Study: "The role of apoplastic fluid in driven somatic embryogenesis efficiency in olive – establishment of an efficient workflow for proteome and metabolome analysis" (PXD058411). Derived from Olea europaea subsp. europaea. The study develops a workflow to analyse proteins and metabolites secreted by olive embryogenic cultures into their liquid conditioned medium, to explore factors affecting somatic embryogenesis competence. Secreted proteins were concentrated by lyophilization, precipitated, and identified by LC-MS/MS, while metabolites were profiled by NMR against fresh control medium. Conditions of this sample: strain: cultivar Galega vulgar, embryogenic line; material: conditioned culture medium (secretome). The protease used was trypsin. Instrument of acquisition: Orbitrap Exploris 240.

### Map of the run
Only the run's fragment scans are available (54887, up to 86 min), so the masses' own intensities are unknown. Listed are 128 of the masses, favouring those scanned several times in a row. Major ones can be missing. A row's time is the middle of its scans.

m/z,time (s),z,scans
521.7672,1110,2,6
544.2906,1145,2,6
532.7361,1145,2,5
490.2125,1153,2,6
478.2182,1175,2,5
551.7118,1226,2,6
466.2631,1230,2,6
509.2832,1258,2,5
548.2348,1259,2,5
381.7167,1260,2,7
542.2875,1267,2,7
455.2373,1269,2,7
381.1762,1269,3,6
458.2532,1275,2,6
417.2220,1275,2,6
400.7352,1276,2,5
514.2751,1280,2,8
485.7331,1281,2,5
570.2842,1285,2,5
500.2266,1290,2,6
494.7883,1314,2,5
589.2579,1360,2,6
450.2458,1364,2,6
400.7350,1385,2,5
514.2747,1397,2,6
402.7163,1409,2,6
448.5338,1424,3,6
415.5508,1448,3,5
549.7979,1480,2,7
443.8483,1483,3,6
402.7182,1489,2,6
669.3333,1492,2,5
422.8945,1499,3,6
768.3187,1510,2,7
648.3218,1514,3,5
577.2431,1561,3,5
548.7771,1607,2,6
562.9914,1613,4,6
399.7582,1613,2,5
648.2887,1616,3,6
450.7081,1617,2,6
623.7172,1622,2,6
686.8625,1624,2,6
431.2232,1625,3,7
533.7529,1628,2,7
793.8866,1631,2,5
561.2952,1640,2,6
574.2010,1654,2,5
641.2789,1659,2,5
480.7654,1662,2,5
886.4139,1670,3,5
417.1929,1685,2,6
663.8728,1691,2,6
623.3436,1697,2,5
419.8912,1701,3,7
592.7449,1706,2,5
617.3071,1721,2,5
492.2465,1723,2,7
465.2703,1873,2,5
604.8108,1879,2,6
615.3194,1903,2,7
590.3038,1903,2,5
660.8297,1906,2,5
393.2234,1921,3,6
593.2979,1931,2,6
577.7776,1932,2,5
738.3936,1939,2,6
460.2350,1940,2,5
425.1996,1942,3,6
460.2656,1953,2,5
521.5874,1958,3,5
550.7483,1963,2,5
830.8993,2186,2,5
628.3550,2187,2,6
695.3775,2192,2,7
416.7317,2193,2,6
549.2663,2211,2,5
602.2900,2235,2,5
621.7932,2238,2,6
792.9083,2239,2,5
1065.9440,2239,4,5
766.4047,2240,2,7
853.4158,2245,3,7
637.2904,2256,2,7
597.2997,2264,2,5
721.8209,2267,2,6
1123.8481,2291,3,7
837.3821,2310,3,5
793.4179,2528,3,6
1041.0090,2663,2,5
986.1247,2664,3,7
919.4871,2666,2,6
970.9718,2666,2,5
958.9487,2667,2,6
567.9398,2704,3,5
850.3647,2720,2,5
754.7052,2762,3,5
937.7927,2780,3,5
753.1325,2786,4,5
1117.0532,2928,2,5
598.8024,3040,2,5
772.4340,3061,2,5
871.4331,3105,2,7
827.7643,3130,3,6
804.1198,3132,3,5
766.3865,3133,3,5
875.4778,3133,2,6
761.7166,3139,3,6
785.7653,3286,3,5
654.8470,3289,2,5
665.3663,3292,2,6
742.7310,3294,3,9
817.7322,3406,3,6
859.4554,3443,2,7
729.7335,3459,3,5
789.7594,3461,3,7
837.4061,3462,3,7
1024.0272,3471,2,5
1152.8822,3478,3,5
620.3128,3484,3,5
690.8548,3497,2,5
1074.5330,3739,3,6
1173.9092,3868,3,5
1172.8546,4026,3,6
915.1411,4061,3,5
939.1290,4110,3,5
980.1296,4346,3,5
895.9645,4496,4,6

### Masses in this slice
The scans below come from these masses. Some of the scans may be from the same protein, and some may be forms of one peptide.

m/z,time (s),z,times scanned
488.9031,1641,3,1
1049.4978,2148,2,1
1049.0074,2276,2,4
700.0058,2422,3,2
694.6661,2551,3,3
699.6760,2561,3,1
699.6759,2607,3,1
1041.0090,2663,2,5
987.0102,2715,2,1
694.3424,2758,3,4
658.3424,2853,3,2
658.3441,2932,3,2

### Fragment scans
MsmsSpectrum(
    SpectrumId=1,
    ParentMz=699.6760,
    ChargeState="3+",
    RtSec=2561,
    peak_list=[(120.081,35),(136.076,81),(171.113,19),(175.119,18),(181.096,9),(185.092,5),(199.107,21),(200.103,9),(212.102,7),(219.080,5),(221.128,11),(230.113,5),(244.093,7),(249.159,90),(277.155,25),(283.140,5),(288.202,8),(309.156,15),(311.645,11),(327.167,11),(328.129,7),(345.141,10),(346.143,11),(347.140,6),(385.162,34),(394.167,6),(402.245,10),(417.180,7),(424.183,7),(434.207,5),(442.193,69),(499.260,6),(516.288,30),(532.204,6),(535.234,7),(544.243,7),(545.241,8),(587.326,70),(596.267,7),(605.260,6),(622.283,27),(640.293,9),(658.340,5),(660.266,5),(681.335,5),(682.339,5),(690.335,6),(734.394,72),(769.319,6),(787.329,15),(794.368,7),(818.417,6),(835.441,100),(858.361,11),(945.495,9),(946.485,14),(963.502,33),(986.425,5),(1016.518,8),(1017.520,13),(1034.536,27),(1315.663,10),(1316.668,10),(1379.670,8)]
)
Peptide candidates:
#1 LYPTQDPTM(+15.99)AQTFANNLR (98%)
Annotated peaks: y7 835.44; a2 249.16; Imm-Y 136.08; y6 734.39; y5 587.33; internal PTQD 442.19; Imm-F 120.08; y8 963.50; y4 516.29; y9 1034.54; b2 277.16; internal PT 199.11; internal PT-CO 171.11; y1 175.12; internal PTQ-H2O 309.16; y9-NH3 1017.52; internal PTQ 327.17; internal PTM(+15.99) 346.14; y3 402.25; internal TQD 345.14; internal PTQDPT 640.29; internal AQ 200.10; y8-H2O 945.50; internal PT-H2O 181.10; y12 1379.67; internal PTM(+15.99)AQ 545.24; y2 288.20; y9-H2O 1016.52; internal QD 244.09; internal TQ-H2O 212.10; internal PTM(+15.99)A 417.18; y7-NH3 818.42; y12^2+ 690.34; internal M(+15.99)AQ 347.14; y4-NH3 499.26; internal M(+15.99)A 219.08; internal TQ 230.11; y12-CH4SO^2+ 658.34; y12-H2O^2+ 681.34

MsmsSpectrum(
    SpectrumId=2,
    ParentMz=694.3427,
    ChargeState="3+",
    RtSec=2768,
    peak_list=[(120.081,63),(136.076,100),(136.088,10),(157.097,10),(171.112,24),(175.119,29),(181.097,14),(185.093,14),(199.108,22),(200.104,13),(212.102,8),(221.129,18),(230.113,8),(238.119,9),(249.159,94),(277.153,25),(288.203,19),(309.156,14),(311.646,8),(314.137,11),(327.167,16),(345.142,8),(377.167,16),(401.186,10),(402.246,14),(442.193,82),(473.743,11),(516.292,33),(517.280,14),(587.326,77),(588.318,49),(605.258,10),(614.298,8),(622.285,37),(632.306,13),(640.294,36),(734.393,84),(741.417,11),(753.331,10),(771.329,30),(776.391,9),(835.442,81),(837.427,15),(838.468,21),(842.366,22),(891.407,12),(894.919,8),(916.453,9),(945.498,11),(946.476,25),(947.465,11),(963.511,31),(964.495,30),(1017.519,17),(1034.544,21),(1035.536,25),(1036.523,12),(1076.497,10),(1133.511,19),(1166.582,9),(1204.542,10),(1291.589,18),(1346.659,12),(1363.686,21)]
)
Against scan 1, this peptide measures about 16.00 Da lighter. Shared peaks include scan 1's y2, y3, y4, y5, y6, y7, y8 and y9. Shifted by that mass: that scan's y12 to 1363.69.
Peptide candidates:
#1 LYPTQDPTMAQTFANNLR (99%)
Annotated peaks: Imm-Y 136.08; a2 249.16; y6 734.39; internal PTQD 442.19; y7 835.44; y5 587.33; Imm-F 120.08; internal PTQDPT 640.29; y4 516.29; y8 963.51; y1 175.12; b2 277.15; y8-NH3 946.48; internal PT-CO 171.11; internal PT 199.11; y12 1363.69; y9 1034.54; y2 288.20; y9-NH3 1017.52; internal PTQ 327.17; internal PTQ-H2O 309.16; internal PT-H2O 181.10; y3 402.25; internal AQ 200.10; y12-NH3 1346.66; y8-H2O 945.50; internal DPT 314.14; y8-NH3^2+ 473.74; internal PTMA 401.19; b8 916.45; internal TQ-H2O 212.10; internal TQ 230.11; internal TQD 345.14

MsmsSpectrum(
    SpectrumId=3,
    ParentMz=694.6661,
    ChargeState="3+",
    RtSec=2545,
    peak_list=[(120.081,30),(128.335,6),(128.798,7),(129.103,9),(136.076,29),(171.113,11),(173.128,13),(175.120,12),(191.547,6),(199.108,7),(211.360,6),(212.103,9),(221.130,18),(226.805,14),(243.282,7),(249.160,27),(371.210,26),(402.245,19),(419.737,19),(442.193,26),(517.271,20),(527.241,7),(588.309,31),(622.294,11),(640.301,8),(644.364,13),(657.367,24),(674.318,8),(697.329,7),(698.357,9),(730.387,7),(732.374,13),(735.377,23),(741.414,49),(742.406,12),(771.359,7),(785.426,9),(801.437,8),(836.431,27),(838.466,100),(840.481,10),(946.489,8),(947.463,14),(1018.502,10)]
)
Relative to scan 2, this peptide measures about 0.97 Da heavier. The peaks in common include that scan's y1 and y3. Moved by the same mass: that scan's y4 to 517.27, y5 to 588.31, y6 to 735.38, y7 to 836.43.
Peptide candidates:
#1 LYPTQDPTMAQTFAN(+0.98)NLR (85%)
Annotated peaks: y5 588.31; Imm-F 120.08; Imm-Y 136.08; a2 249.16; y7 836.43; internal PTQD 442.19; y6 735.38; y4 517.27; y3 402.25; y8-NH3 947.46; y1 175.12; y9-NH3 1018.50; y12-NH3^2+ 674.32

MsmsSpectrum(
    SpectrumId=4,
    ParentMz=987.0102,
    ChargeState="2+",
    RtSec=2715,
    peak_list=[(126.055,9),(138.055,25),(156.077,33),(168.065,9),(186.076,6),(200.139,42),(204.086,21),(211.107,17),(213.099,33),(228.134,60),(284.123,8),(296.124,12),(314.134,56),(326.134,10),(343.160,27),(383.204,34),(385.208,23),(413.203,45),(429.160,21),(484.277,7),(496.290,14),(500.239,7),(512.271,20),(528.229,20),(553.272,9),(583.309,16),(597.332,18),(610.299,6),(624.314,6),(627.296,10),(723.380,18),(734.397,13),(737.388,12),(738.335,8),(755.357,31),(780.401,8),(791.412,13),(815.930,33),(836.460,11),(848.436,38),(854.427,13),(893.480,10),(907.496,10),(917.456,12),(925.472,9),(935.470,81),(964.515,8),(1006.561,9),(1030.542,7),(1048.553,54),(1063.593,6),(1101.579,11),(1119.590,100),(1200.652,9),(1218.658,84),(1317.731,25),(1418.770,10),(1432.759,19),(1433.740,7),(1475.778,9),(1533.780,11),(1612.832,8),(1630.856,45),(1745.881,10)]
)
Peptide candidates:
#1 NLDPTDVVALSGGHTIGLGH (99%)
Annotated peaks: y12 1119.59; y13 1218.66; y10 935.47; b2 228.13; internal DPT 314.13; y11 1048.55; internal PTDV 413.20; y17 1630.86; a2 200.14; y9 848.44; y4 383.20; y1 156.08; y2 213.10; y17^2+ 815.93; b7 755.36; b3 343.16; y14 1317.73; internal DVVA 385.21; internal DPTD 429.16; internal PTDVV 512.27; y15 1432.76; y6 597.33; b2-NH3 211.11; internal PTDVVA 583.31; y5 496.29; b8 854.43; y8 791.41; y7 734.40; internal DPT-H2O 296.12; y10-H2O 917.46; y12-H2O 1101.58; y18 1745.88; b3-NH3 326.13; b9 925.47; y13-H2O 1200.65; y17-H2O 1612.83; b7-NH3 738.34; y11-H2O 1030.54

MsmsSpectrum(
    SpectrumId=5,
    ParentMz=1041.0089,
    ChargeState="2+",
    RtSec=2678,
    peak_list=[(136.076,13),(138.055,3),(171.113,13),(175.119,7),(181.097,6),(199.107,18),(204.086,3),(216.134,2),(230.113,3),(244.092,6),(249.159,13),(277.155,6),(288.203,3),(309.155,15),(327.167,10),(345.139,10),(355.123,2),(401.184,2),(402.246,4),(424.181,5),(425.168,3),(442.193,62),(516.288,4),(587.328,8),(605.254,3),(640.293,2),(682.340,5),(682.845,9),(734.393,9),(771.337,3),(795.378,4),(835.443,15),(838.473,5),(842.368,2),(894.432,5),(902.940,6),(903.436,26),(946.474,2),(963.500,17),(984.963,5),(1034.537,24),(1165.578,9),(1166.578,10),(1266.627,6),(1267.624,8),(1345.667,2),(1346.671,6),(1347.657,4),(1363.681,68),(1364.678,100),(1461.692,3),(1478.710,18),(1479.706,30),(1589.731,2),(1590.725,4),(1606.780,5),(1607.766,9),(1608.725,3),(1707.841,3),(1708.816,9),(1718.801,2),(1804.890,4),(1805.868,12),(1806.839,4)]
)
The same neutral mass as scan 2, in a different charge state, but 2 min earlier. Recurring here: scan 2's y3, y4, y5, y6, y7, y8, y9 and y12.
Peptide candidates:
#1 LYPTQDPTMAQTFANNLR (99%)
Annotated peaks: y12 isotope 1364.68; y12 1363.68; internal PTQD 442.19; y13 isotope 1479.71; y9 1034.54; y13 1478.71; internal PT 199.11; y8 963.50; y7 835.44; internal PTQ-H2O 309.16; a2 249.16; Imm-Y 136.08; internal PT-CO 171.11; internal PTQ 327.17; y10 isotope 1166.58; internal TQD 345.14; y6 734.39; y10 1165.58; y12^2+ isotope 682.85; y5 587.33; y11 isotope 1267.62; y1 175.12; internal QD 244.09; y16^2+ 902.94; y11 1266.63; internal PT-H2O 181.10; b2 277.16; y12^2+ 682.34; y16-NH3^2+ 894.43; y14 1606.78; y4 516.29; y14-NH3^2+ 795.38; y3 402.25; y14-NH3 isotope 1590.73; y2 288.20; internal TQ 230.11; y13-NH3 1461.69; y8-NH3 946.47; y12-H2O 1345.67; y14-NH3 1589.73; internal PTQDPT 640.29; internal PTMA 401.18

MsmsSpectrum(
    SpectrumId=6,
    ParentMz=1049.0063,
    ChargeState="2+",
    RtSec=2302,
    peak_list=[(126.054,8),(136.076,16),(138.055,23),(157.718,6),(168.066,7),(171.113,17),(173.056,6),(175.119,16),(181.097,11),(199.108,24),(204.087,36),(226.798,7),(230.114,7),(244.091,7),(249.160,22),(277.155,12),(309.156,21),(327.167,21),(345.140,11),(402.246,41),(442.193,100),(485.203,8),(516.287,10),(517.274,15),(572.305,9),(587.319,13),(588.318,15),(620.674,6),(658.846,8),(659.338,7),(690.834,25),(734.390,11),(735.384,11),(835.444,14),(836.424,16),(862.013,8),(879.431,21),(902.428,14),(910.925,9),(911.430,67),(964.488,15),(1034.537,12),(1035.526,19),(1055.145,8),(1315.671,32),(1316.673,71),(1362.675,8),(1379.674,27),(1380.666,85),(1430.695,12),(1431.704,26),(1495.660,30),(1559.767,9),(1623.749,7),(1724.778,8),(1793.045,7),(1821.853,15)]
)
Same neutral mass as scan 1, in a different charge state, but 4 min earlier. Recurring here: that scan's y1, y3, y4, y5, y6, y7, y9 and y12.
Peptide candidates:
#1 LYPTQDPTM(+15.99)AQTFANNLR (99%)
Annotated peaks: y3 402.25; y12-CH4SO 1315.67; y12 1379.67; a2 249.16; Imm-Y 136.08; y1 175.12; y16-NH3^2+ 902.43; y7 835.44; y5 587.32; y9 1034.54; y13-CH4SO 1430.70; b2 277.16; y6 734.39; y4 516.29; y16^2+ 910.93

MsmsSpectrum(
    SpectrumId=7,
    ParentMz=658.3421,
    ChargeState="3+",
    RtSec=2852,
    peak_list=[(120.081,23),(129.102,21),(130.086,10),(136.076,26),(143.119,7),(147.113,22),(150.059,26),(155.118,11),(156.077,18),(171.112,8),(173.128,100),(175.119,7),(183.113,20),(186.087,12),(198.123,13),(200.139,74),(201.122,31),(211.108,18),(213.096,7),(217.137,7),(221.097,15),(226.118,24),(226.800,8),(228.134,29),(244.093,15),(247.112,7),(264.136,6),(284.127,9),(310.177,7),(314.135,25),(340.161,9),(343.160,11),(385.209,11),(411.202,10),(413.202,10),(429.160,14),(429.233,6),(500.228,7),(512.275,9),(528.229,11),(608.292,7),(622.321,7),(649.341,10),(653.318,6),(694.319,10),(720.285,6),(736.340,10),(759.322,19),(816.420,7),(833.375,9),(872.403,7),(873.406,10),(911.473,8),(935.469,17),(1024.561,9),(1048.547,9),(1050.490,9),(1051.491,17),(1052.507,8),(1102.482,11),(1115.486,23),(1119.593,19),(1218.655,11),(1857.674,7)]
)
The same neutral mass as scan 4, in a different charge state, but 2 min later. Recurring here: that scan's b2, b3, y1, y2, y10, y11, y12 and y13.
Peptide candidates:
#1 NLDPTDVVALSGGHTIGLGH (90%)
Annotated peaks: a2 200.14; b2 228.13; internal DPT 314.14; y12 1119.59; b2-NH3 211.11; y1 156.08; y10 935.47; internal DPTD 429.16; internal DVVA 385.21; b3 343.16; y13 1218.66; internal PTDV 413.20; y11 1048.55; y2 213.10

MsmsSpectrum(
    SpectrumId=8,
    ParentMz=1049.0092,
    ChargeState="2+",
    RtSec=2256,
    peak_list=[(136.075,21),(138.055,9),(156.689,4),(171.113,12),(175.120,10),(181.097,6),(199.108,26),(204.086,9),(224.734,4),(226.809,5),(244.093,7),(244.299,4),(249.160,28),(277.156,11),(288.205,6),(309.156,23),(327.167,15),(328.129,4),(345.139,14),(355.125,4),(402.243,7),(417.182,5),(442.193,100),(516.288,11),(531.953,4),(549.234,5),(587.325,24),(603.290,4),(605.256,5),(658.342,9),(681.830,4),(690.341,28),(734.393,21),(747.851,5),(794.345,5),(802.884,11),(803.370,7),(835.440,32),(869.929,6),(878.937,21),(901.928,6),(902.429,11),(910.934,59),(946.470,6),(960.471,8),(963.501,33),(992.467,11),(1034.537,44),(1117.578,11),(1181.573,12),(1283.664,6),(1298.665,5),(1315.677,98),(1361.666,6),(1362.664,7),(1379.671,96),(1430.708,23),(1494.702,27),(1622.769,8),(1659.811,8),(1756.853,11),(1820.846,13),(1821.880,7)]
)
The same neutral mass as scan 1, in a different charge state, but 5 min earlier. The peaks in common include that scan's y4, y5, y6, y7, y8, y9, y12 and y12^2+.
Peptide candidates:
#1 LYPTQDPTM(+15.99)AQTFANNLR (99%)
Annotated peaks: internal PTQD 442.19; y12-CH4SO 1315.68; y12 1379.67; y16^2+ 910.93; y9 1034.54; y8 963.50; y7 835.44; a2 249.16; y12^2+ 690.34; y13 1494.70; internal PT 199.11; y5 587.33; internal PTQ-H2O 309.16; y13-CH4SO 1430.71; Imm-Y 136.08; y6 734.39; y16-CH4SO^2+ 878.94; internal PTQ 327.17; internal TQD 345.14; y16 1820.85; y10 1181.57; internal PT-CO 171.11; y16-NH3^2+ 902.43; y4 516.29; y14-H2O^2+ 802.88; y10-CH4SO 1117.58; b2 277.16; y17^2+ 992.47; y16-CH4SO 1756.85; y1 175.12; y12-CH4SO^2+ 658.34; y15-CH4SO 1659.81; y14 1622.77; y17-CH4SO^2+ 960.47; y14-NH3^2+ 803.37; internal QD 244.09; y3 402.24; y12-NH3 1362.66; internal PT-H2O 181.10; y2 288.21; y16-H2O^2+ 901.93; y8-NH3 946.47; y12-H2O 1361.67; y13^2+ 747.85; internal PTM(+15.99)A 417.18; y12-NH3^2+ 681.83

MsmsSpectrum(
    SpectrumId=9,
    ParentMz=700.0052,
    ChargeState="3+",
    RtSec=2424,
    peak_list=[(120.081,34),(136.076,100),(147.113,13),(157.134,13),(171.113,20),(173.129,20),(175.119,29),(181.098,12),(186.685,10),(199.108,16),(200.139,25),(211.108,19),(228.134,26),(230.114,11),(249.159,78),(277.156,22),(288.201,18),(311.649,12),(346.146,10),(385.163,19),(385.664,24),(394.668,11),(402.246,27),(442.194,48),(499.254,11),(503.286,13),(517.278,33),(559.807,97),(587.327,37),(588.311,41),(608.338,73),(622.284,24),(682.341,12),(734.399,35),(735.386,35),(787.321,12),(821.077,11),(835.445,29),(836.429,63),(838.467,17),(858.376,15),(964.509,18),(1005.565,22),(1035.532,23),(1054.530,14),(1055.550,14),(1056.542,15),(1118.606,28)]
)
Relative to scan 1, the neutral mass is about 0.99 Da heavier. The peaks in common include that scan's b2, y1, y2 and y3. Moved by the same mass: scan 1's y4 to 517.28, y5 to 588.31, y6 to 735.39, y7 to 836.43, y9 to 1035.53.
Peptide candidates:
#1 LYPTQDPTM(+15.99)AQTFAN(+0.98)NLR (80%)
#2 LYPTQDPTM(+15.99)AQTFANN(+0.98)LR (10%)
Positional isomers that this scan does not fully resolve.
Annotated peaks under the best match: Imm-Y 136.08; a2 249.16; y7 836.43; internal PTQD 442.19; y5 588.31; y6 735.39; Imm-F 120.08; y4 517.28; y1 175.12; y3 402.25; y9 1035.53; b2 277.16; y2 288.20; internal PTM(+15.99) 346.15

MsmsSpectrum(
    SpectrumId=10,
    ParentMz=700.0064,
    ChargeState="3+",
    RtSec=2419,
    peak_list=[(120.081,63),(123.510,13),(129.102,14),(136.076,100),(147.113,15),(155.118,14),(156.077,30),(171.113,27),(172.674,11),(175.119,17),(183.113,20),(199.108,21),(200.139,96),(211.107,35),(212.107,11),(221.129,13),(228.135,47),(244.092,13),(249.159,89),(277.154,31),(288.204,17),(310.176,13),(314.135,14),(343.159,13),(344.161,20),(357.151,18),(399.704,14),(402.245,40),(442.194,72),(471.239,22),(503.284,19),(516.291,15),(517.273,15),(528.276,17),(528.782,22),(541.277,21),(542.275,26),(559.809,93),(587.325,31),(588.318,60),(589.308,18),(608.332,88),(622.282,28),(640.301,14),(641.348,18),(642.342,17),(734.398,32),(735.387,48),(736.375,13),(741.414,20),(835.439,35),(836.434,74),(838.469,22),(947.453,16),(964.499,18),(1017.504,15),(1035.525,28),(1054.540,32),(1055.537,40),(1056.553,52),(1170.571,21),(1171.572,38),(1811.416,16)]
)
Relative to scan 1, the neutral mass is about 0.99 Da heavier. Shared peaks include scan 1's b2, y1, y2 and y3. Moved by the same mass: scan 1's y4 to 517.27, y5 to 588.32, y6 to 735.39, y7 to 836.43, y8 to 964.50.
Peptide candidates:
#1 LYPTQDPTM(+15.99)AQTFAN(+0.98)NLR (80%)
#2 LYPTQDPTM(+15.99)AQTFANN(+0.98)LR (10%)
Positional isomers that this scan does not fully resolve.
Annotated peaks under the best match: Imm-Y 136.08; a2 249.16; y7 836.43; internal PTQD 442.19; Imm-F 120.08; y5 588.32; y6 735.39; y3 402.25; b2 277.15; y9 1035.53; y8 964.50; y1 175.12; y2 288.20; y8-NH3 947.45; y9-H2O 1017.50; y4 517.27; internal DPT 314.14; internal N(+0.98)NL 343.16

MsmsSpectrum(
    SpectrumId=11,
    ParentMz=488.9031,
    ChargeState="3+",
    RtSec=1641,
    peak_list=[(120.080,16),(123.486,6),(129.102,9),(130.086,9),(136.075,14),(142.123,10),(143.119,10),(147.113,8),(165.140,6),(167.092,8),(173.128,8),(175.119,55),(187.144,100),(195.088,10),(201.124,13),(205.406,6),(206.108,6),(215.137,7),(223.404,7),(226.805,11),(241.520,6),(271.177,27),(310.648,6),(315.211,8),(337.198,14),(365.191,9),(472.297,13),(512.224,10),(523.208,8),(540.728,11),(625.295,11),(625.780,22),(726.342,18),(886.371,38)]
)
Peptide candidates:
#1 TIGLGHC(+57.02)TSFTDR (99%)
Annotated peaks: a2 187.14; y1 175.12; y7 886.37; y11^2+ 625.78; y6 726.34; Imm-F 120.08; y9^2+ 540.73; y5 625.30; y8^2+ 512.22; internal GH 195.09; internal GLGH 365.19; internal GH-CO 167.09; b2 215.14

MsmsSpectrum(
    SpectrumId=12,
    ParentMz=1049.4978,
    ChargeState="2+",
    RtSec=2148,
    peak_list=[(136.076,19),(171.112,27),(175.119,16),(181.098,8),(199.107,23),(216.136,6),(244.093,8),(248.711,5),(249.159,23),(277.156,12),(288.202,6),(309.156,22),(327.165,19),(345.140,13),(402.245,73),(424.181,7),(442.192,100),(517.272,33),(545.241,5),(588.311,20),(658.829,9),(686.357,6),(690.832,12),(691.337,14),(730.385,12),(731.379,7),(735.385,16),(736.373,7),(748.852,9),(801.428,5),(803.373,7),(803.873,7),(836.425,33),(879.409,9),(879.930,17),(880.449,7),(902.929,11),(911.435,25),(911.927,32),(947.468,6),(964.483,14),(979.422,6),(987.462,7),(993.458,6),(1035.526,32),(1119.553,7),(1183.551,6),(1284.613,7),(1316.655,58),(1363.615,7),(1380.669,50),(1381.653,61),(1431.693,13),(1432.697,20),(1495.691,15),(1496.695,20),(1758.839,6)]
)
Relative to scan 1, the neutral mass is about 0.97 Da heavier. Recurring here: scan 1's b2, y1, y2 and y3. Shifted by that mass: that scan's y4 to 517.27, y5 to 588.31, y6 to 735.39, y7 to 836.43, y8 to 964.48.
Peptide candidates:
#1 LYPTQDPTM(+15.99)AQTFAN(+0.98)NLR (90%)
Annotated peaks: internal PTQD 442.19; y3 402.25; y12-CH4SO 1316.66; y12 1380.67; y7 836.43; y4 517.27; y9 1035.53; internal PT-CO 171.11; y16^2+ 911.44; a2 249.16; internal PT 199.11; internal PTQ-H2O 309.16; y13-CH4SO isotope 1432.70; y13 isotope 1496.70; y5 588.31; Imm-Y 136.08; internal PTQ 327.17; y1 175.12; y6 735.39; y13 1495.69; y8 964.48; y12^2+ isotope 691.34; internal TQD 345.14; y13-CH4SO 1431.69; y12^2+ 690.83; b2 277.16; y12-CH4SO^2+ 658.83; internal QD 244.09; internal PT-H2O 181.10; y14-NH3^2+ 803.87; b12 1363.62; y14-H2O^2+ 803.37; y2 288.20; y8-NH3 947.47; internal PTM(+15.99)AQ 545.24

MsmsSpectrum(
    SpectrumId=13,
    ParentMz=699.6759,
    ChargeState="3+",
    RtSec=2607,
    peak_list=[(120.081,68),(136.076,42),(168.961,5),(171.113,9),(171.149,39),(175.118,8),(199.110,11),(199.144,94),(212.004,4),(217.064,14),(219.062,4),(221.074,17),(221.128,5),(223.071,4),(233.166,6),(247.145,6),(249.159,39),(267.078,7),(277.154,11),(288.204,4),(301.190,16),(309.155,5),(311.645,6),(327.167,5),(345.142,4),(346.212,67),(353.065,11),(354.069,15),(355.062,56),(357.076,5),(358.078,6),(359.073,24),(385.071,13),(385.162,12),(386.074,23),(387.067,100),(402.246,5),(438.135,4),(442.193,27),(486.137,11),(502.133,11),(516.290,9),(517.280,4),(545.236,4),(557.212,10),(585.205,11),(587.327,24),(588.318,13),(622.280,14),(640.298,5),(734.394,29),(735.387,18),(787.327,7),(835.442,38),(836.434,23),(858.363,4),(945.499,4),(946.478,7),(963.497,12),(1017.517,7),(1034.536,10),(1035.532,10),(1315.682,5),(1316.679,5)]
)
The same precursor as scan 1. Recurring here: scan 1's y2, y3, y4, y5, y6, y7, y8 and y9.
Peptide candidates:
#1 LYPTQDPTM(+15.99)AQTFANNLR (98%)
Annotated peaks: Imm-F 120.08; a3 346.21; Imm-Y 136.08; a2 249.16; y7 835.44; y6 734.39; internal PTQD 442.19; y5 587.33; y8 963.50; b2 277.15; y9 isotope 1035.53; y9 1034.54; y4 516.29; y1 175.12; y8-NH3 946.48; y9-NH3 1017.52; internal PTQ 327.17; y12-CH4SO isotope 1316.68; y12-CH4SO 1315.68; internal PTQ-H2O 309.16; y3 402.25; internal TQD 345.14; y8-H2O 945.50; y2 288.20; internal PTM(+15.99)AQ 545.24

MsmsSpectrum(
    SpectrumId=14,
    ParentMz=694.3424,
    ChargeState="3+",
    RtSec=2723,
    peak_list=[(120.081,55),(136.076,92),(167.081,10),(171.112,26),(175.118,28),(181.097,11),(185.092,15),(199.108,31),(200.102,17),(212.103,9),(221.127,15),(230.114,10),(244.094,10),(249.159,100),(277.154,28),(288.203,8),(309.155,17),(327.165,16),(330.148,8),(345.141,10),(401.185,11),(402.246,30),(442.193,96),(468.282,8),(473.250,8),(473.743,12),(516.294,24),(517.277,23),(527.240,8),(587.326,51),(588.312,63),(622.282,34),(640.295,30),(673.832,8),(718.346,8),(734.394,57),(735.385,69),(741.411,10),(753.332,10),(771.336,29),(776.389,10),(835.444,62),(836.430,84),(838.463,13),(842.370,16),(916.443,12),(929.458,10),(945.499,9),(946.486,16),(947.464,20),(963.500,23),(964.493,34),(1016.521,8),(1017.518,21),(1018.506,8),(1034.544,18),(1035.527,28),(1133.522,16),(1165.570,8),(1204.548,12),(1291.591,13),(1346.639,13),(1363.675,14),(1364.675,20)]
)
The same precursor as scan 2. Recurring here: scan 2's y3, y4, y5, y6, y7, y8, y9 and y12.
Peptide candidates:
#1 LYPTQDPTMAQTFANNLR (99%)
Annotated peaks: a2 249.16; internal PTQD 442.19; Imm-Y 136.08; y7 835.44; y6 734.39; Imm-F 120.08; y5 587.33; internal PT 199.11; internal PTQDPT 640.30; y3 402.25; y1 175.12; b2 277.15; internal PT-CO 171.11; y4 516.29; y8 963.50; y9-NH3 1017.52; y12 isotope 1364.68; y9 1034.54; internal AQ 200.10; internal PTQ-H2O 309.16; y8-NH3 946.49; internal PTQ 327.17; y12 1363.68; y12-NH3 1346.64; b8 916.44; y8-NH3^2+ 473.74; internal PTMA 401.19; internal PT-H2O 181.10; internal QD 244.09; internal TQ 230.11; internal TQD 345.14; internal TQ-H2O 212.10; y8-H2O 945.50; internal PTM 330.15; y10 1165.57; y9-H2O 1016.52; y12-NH3^2+ 673.83; y8-H2O^2+ 473.25; b6 718.35; y2 288.20

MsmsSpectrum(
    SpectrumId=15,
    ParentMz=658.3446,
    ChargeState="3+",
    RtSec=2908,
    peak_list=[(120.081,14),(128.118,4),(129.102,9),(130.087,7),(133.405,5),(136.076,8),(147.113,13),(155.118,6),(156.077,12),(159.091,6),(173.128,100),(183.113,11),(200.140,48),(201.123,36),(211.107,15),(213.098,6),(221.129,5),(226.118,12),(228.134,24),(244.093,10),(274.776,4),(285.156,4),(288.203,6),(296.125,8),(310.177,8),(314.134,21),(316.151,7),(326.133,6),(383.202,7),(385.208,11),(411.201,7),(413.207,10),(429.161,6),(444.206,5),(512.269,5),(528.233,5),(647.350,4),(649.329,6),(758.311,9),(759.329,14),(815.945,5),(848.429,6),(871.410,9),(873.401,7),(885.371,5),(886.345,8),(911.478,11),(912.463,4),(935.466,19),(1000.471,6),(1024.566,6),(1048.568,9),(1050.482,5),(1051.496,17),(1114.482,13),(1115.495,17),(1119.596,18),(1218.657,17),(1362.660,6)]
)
The same neutral mass as scan 4, at another charge, but 3 min later. Recurring here: that scan's y1, y2, y4, y9, y10, y11, y12 and y13.
Peptide candidates:
#1 NLDPTDVVALSGGHTIGLGH (99%)
Annotated peaks: a2 200.14; b2 228.13; internal DPT 314.13; y10 935.47; y12 1119.60; y13 1218.66; b2-NH3 211.11; y1 156.08; internal DVVA 385.21; y11 1048.57; internal DPT-H2O 296.13; internal TDV 316.15; y4 383.20; y2 213.10; y9 848.43; b3-NH3 326.13; internal DPTD 429.16; internal PTDVV 512.27

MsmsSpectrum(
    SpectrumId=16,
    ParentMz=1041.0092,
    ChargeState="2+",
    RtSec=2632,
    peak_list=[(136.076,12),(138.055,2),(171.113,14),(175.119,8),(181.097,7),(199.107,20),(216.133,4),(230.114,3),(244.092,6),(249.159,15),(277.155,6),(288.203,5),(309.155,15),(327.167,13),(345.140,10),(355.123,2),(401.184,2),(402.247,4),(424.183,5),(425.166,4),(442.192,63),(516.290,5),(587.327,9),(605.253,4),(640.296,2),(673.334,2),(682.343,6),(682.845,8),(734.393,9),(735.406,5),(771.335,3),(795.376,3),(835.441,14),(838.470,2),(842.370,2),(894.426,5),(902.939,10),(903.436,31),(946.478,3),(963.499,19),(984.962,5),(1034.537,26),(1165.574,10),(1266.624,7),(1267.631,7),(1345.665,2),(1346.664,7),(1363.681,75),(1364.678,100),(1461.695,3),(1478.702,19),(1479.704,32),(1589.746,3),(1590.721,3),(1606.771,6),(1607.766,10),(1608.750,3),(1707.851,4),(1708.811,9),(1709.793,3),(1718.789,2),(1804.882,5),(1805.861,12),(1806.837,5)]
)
Same precursor as scan 5. Recurring here: scan 5's y9, y10, y11, y12, y12^2+, y13, y14 and y16^2+.
Peptide candidates:
#1 LYPTQDPTMAQTFANNLR (99%)
Annotated peaks: y12 isotope 1364.68; y12 1363.68; internal PTQD 442.19; y13 isotope 1479.70; y9 1034.54; internal PT 199.11; y13 1478.70; y8 963.50; a2 249.16; internal PTQ-H2O 309.16; y7 835.44; internal PT-CO 171.11; internal PTQ 327.17; Imm-Y 136.08; y10 1165.57; internal TQD 345.14; y14 isotope 1607.77; y16^2+ 902.94; y5 587.33; y6 734.39; y12^2+ isotope 682.85; y1 175.12; internal PT-H2O 181.10; y11 isotope 1267.63; y11 1266.62; y12-NH3 1346.66; internal QD 244.09; b2 277.16; y12^2+ 682.34; y14 1606.77; y4 516.29; y16-NH3^2+ 894.43; y2 288.20; y3 402.25; internal TQ 230.11; y14-NH3 1589.75; y14-NH3^2+ 795.38; y8-NH3 946.48; internal PTQDPT 640.30; y12-H2O 1345.67; y12-H2O^2+ 673.33; internal PTMA 401.18

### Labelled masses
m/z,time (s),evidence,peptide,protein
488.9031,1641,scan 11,TIGLGHC(+57.02)TSFTDR,Peroxidase (A0A8S0PG50)
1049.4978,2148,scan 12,LYPTQDPTM(+15.99)AQTFAN(+0.98)NLR,Peroxidase (A0A8S0PG50)
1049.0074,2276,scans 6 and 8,LYPTQDPTM(+15.99)AQTFANNLR,Peroxidase (A0A8S0PG50)
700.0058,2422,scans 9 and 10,LYPTQDPTM(+15.99)AQTFAN(+0.98)NLR (site uncertain),Peroxidase (A0A8S0PG50)
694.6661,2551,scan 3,LYPTQDPTMAQTFAN(+0.98)NLR,Peroxidase (A0A8S0PG50)
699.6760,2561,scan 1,LYPTQDPTM(+15.99)AQTFANNLR,Peroxidase (A0A8S0PG50)
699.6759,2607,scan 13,LYPTQDPTM(+15.99)AQTFANNLR,Peroxidase (A0A8S0PG50)
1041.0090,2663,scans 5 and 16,LYPTQDPTMAQTFANNLR,Peroxidase (A0A8S0PG50)
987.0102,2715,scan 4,NLDPTDVVALSGGHTIGLGH,Peroxidase (A0A8S0PG50)
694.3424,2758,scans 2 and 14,LYPTQDPTMAQTFANNLR,Peroxidase (A0A8S0PG50)
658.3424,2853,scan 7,NLDPTDVVALSGGHTIGLGH,Peroxidase (A0A8S0PG50)
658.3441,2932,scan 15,NLDPTDVVALSGGHTIGLGH,Peroxidase (A0A8S0PG50)

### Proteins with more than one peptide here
- Scans 1, 2, 3, 4, 5, 6, 7, 8, 9, 10, 11, 12, 13, 14, 15 and 16: 3 peptides of Peroxidase (OLEA9_A080479, A0A8S0PG50). These scans cover residues 212-256 of its 371 residues.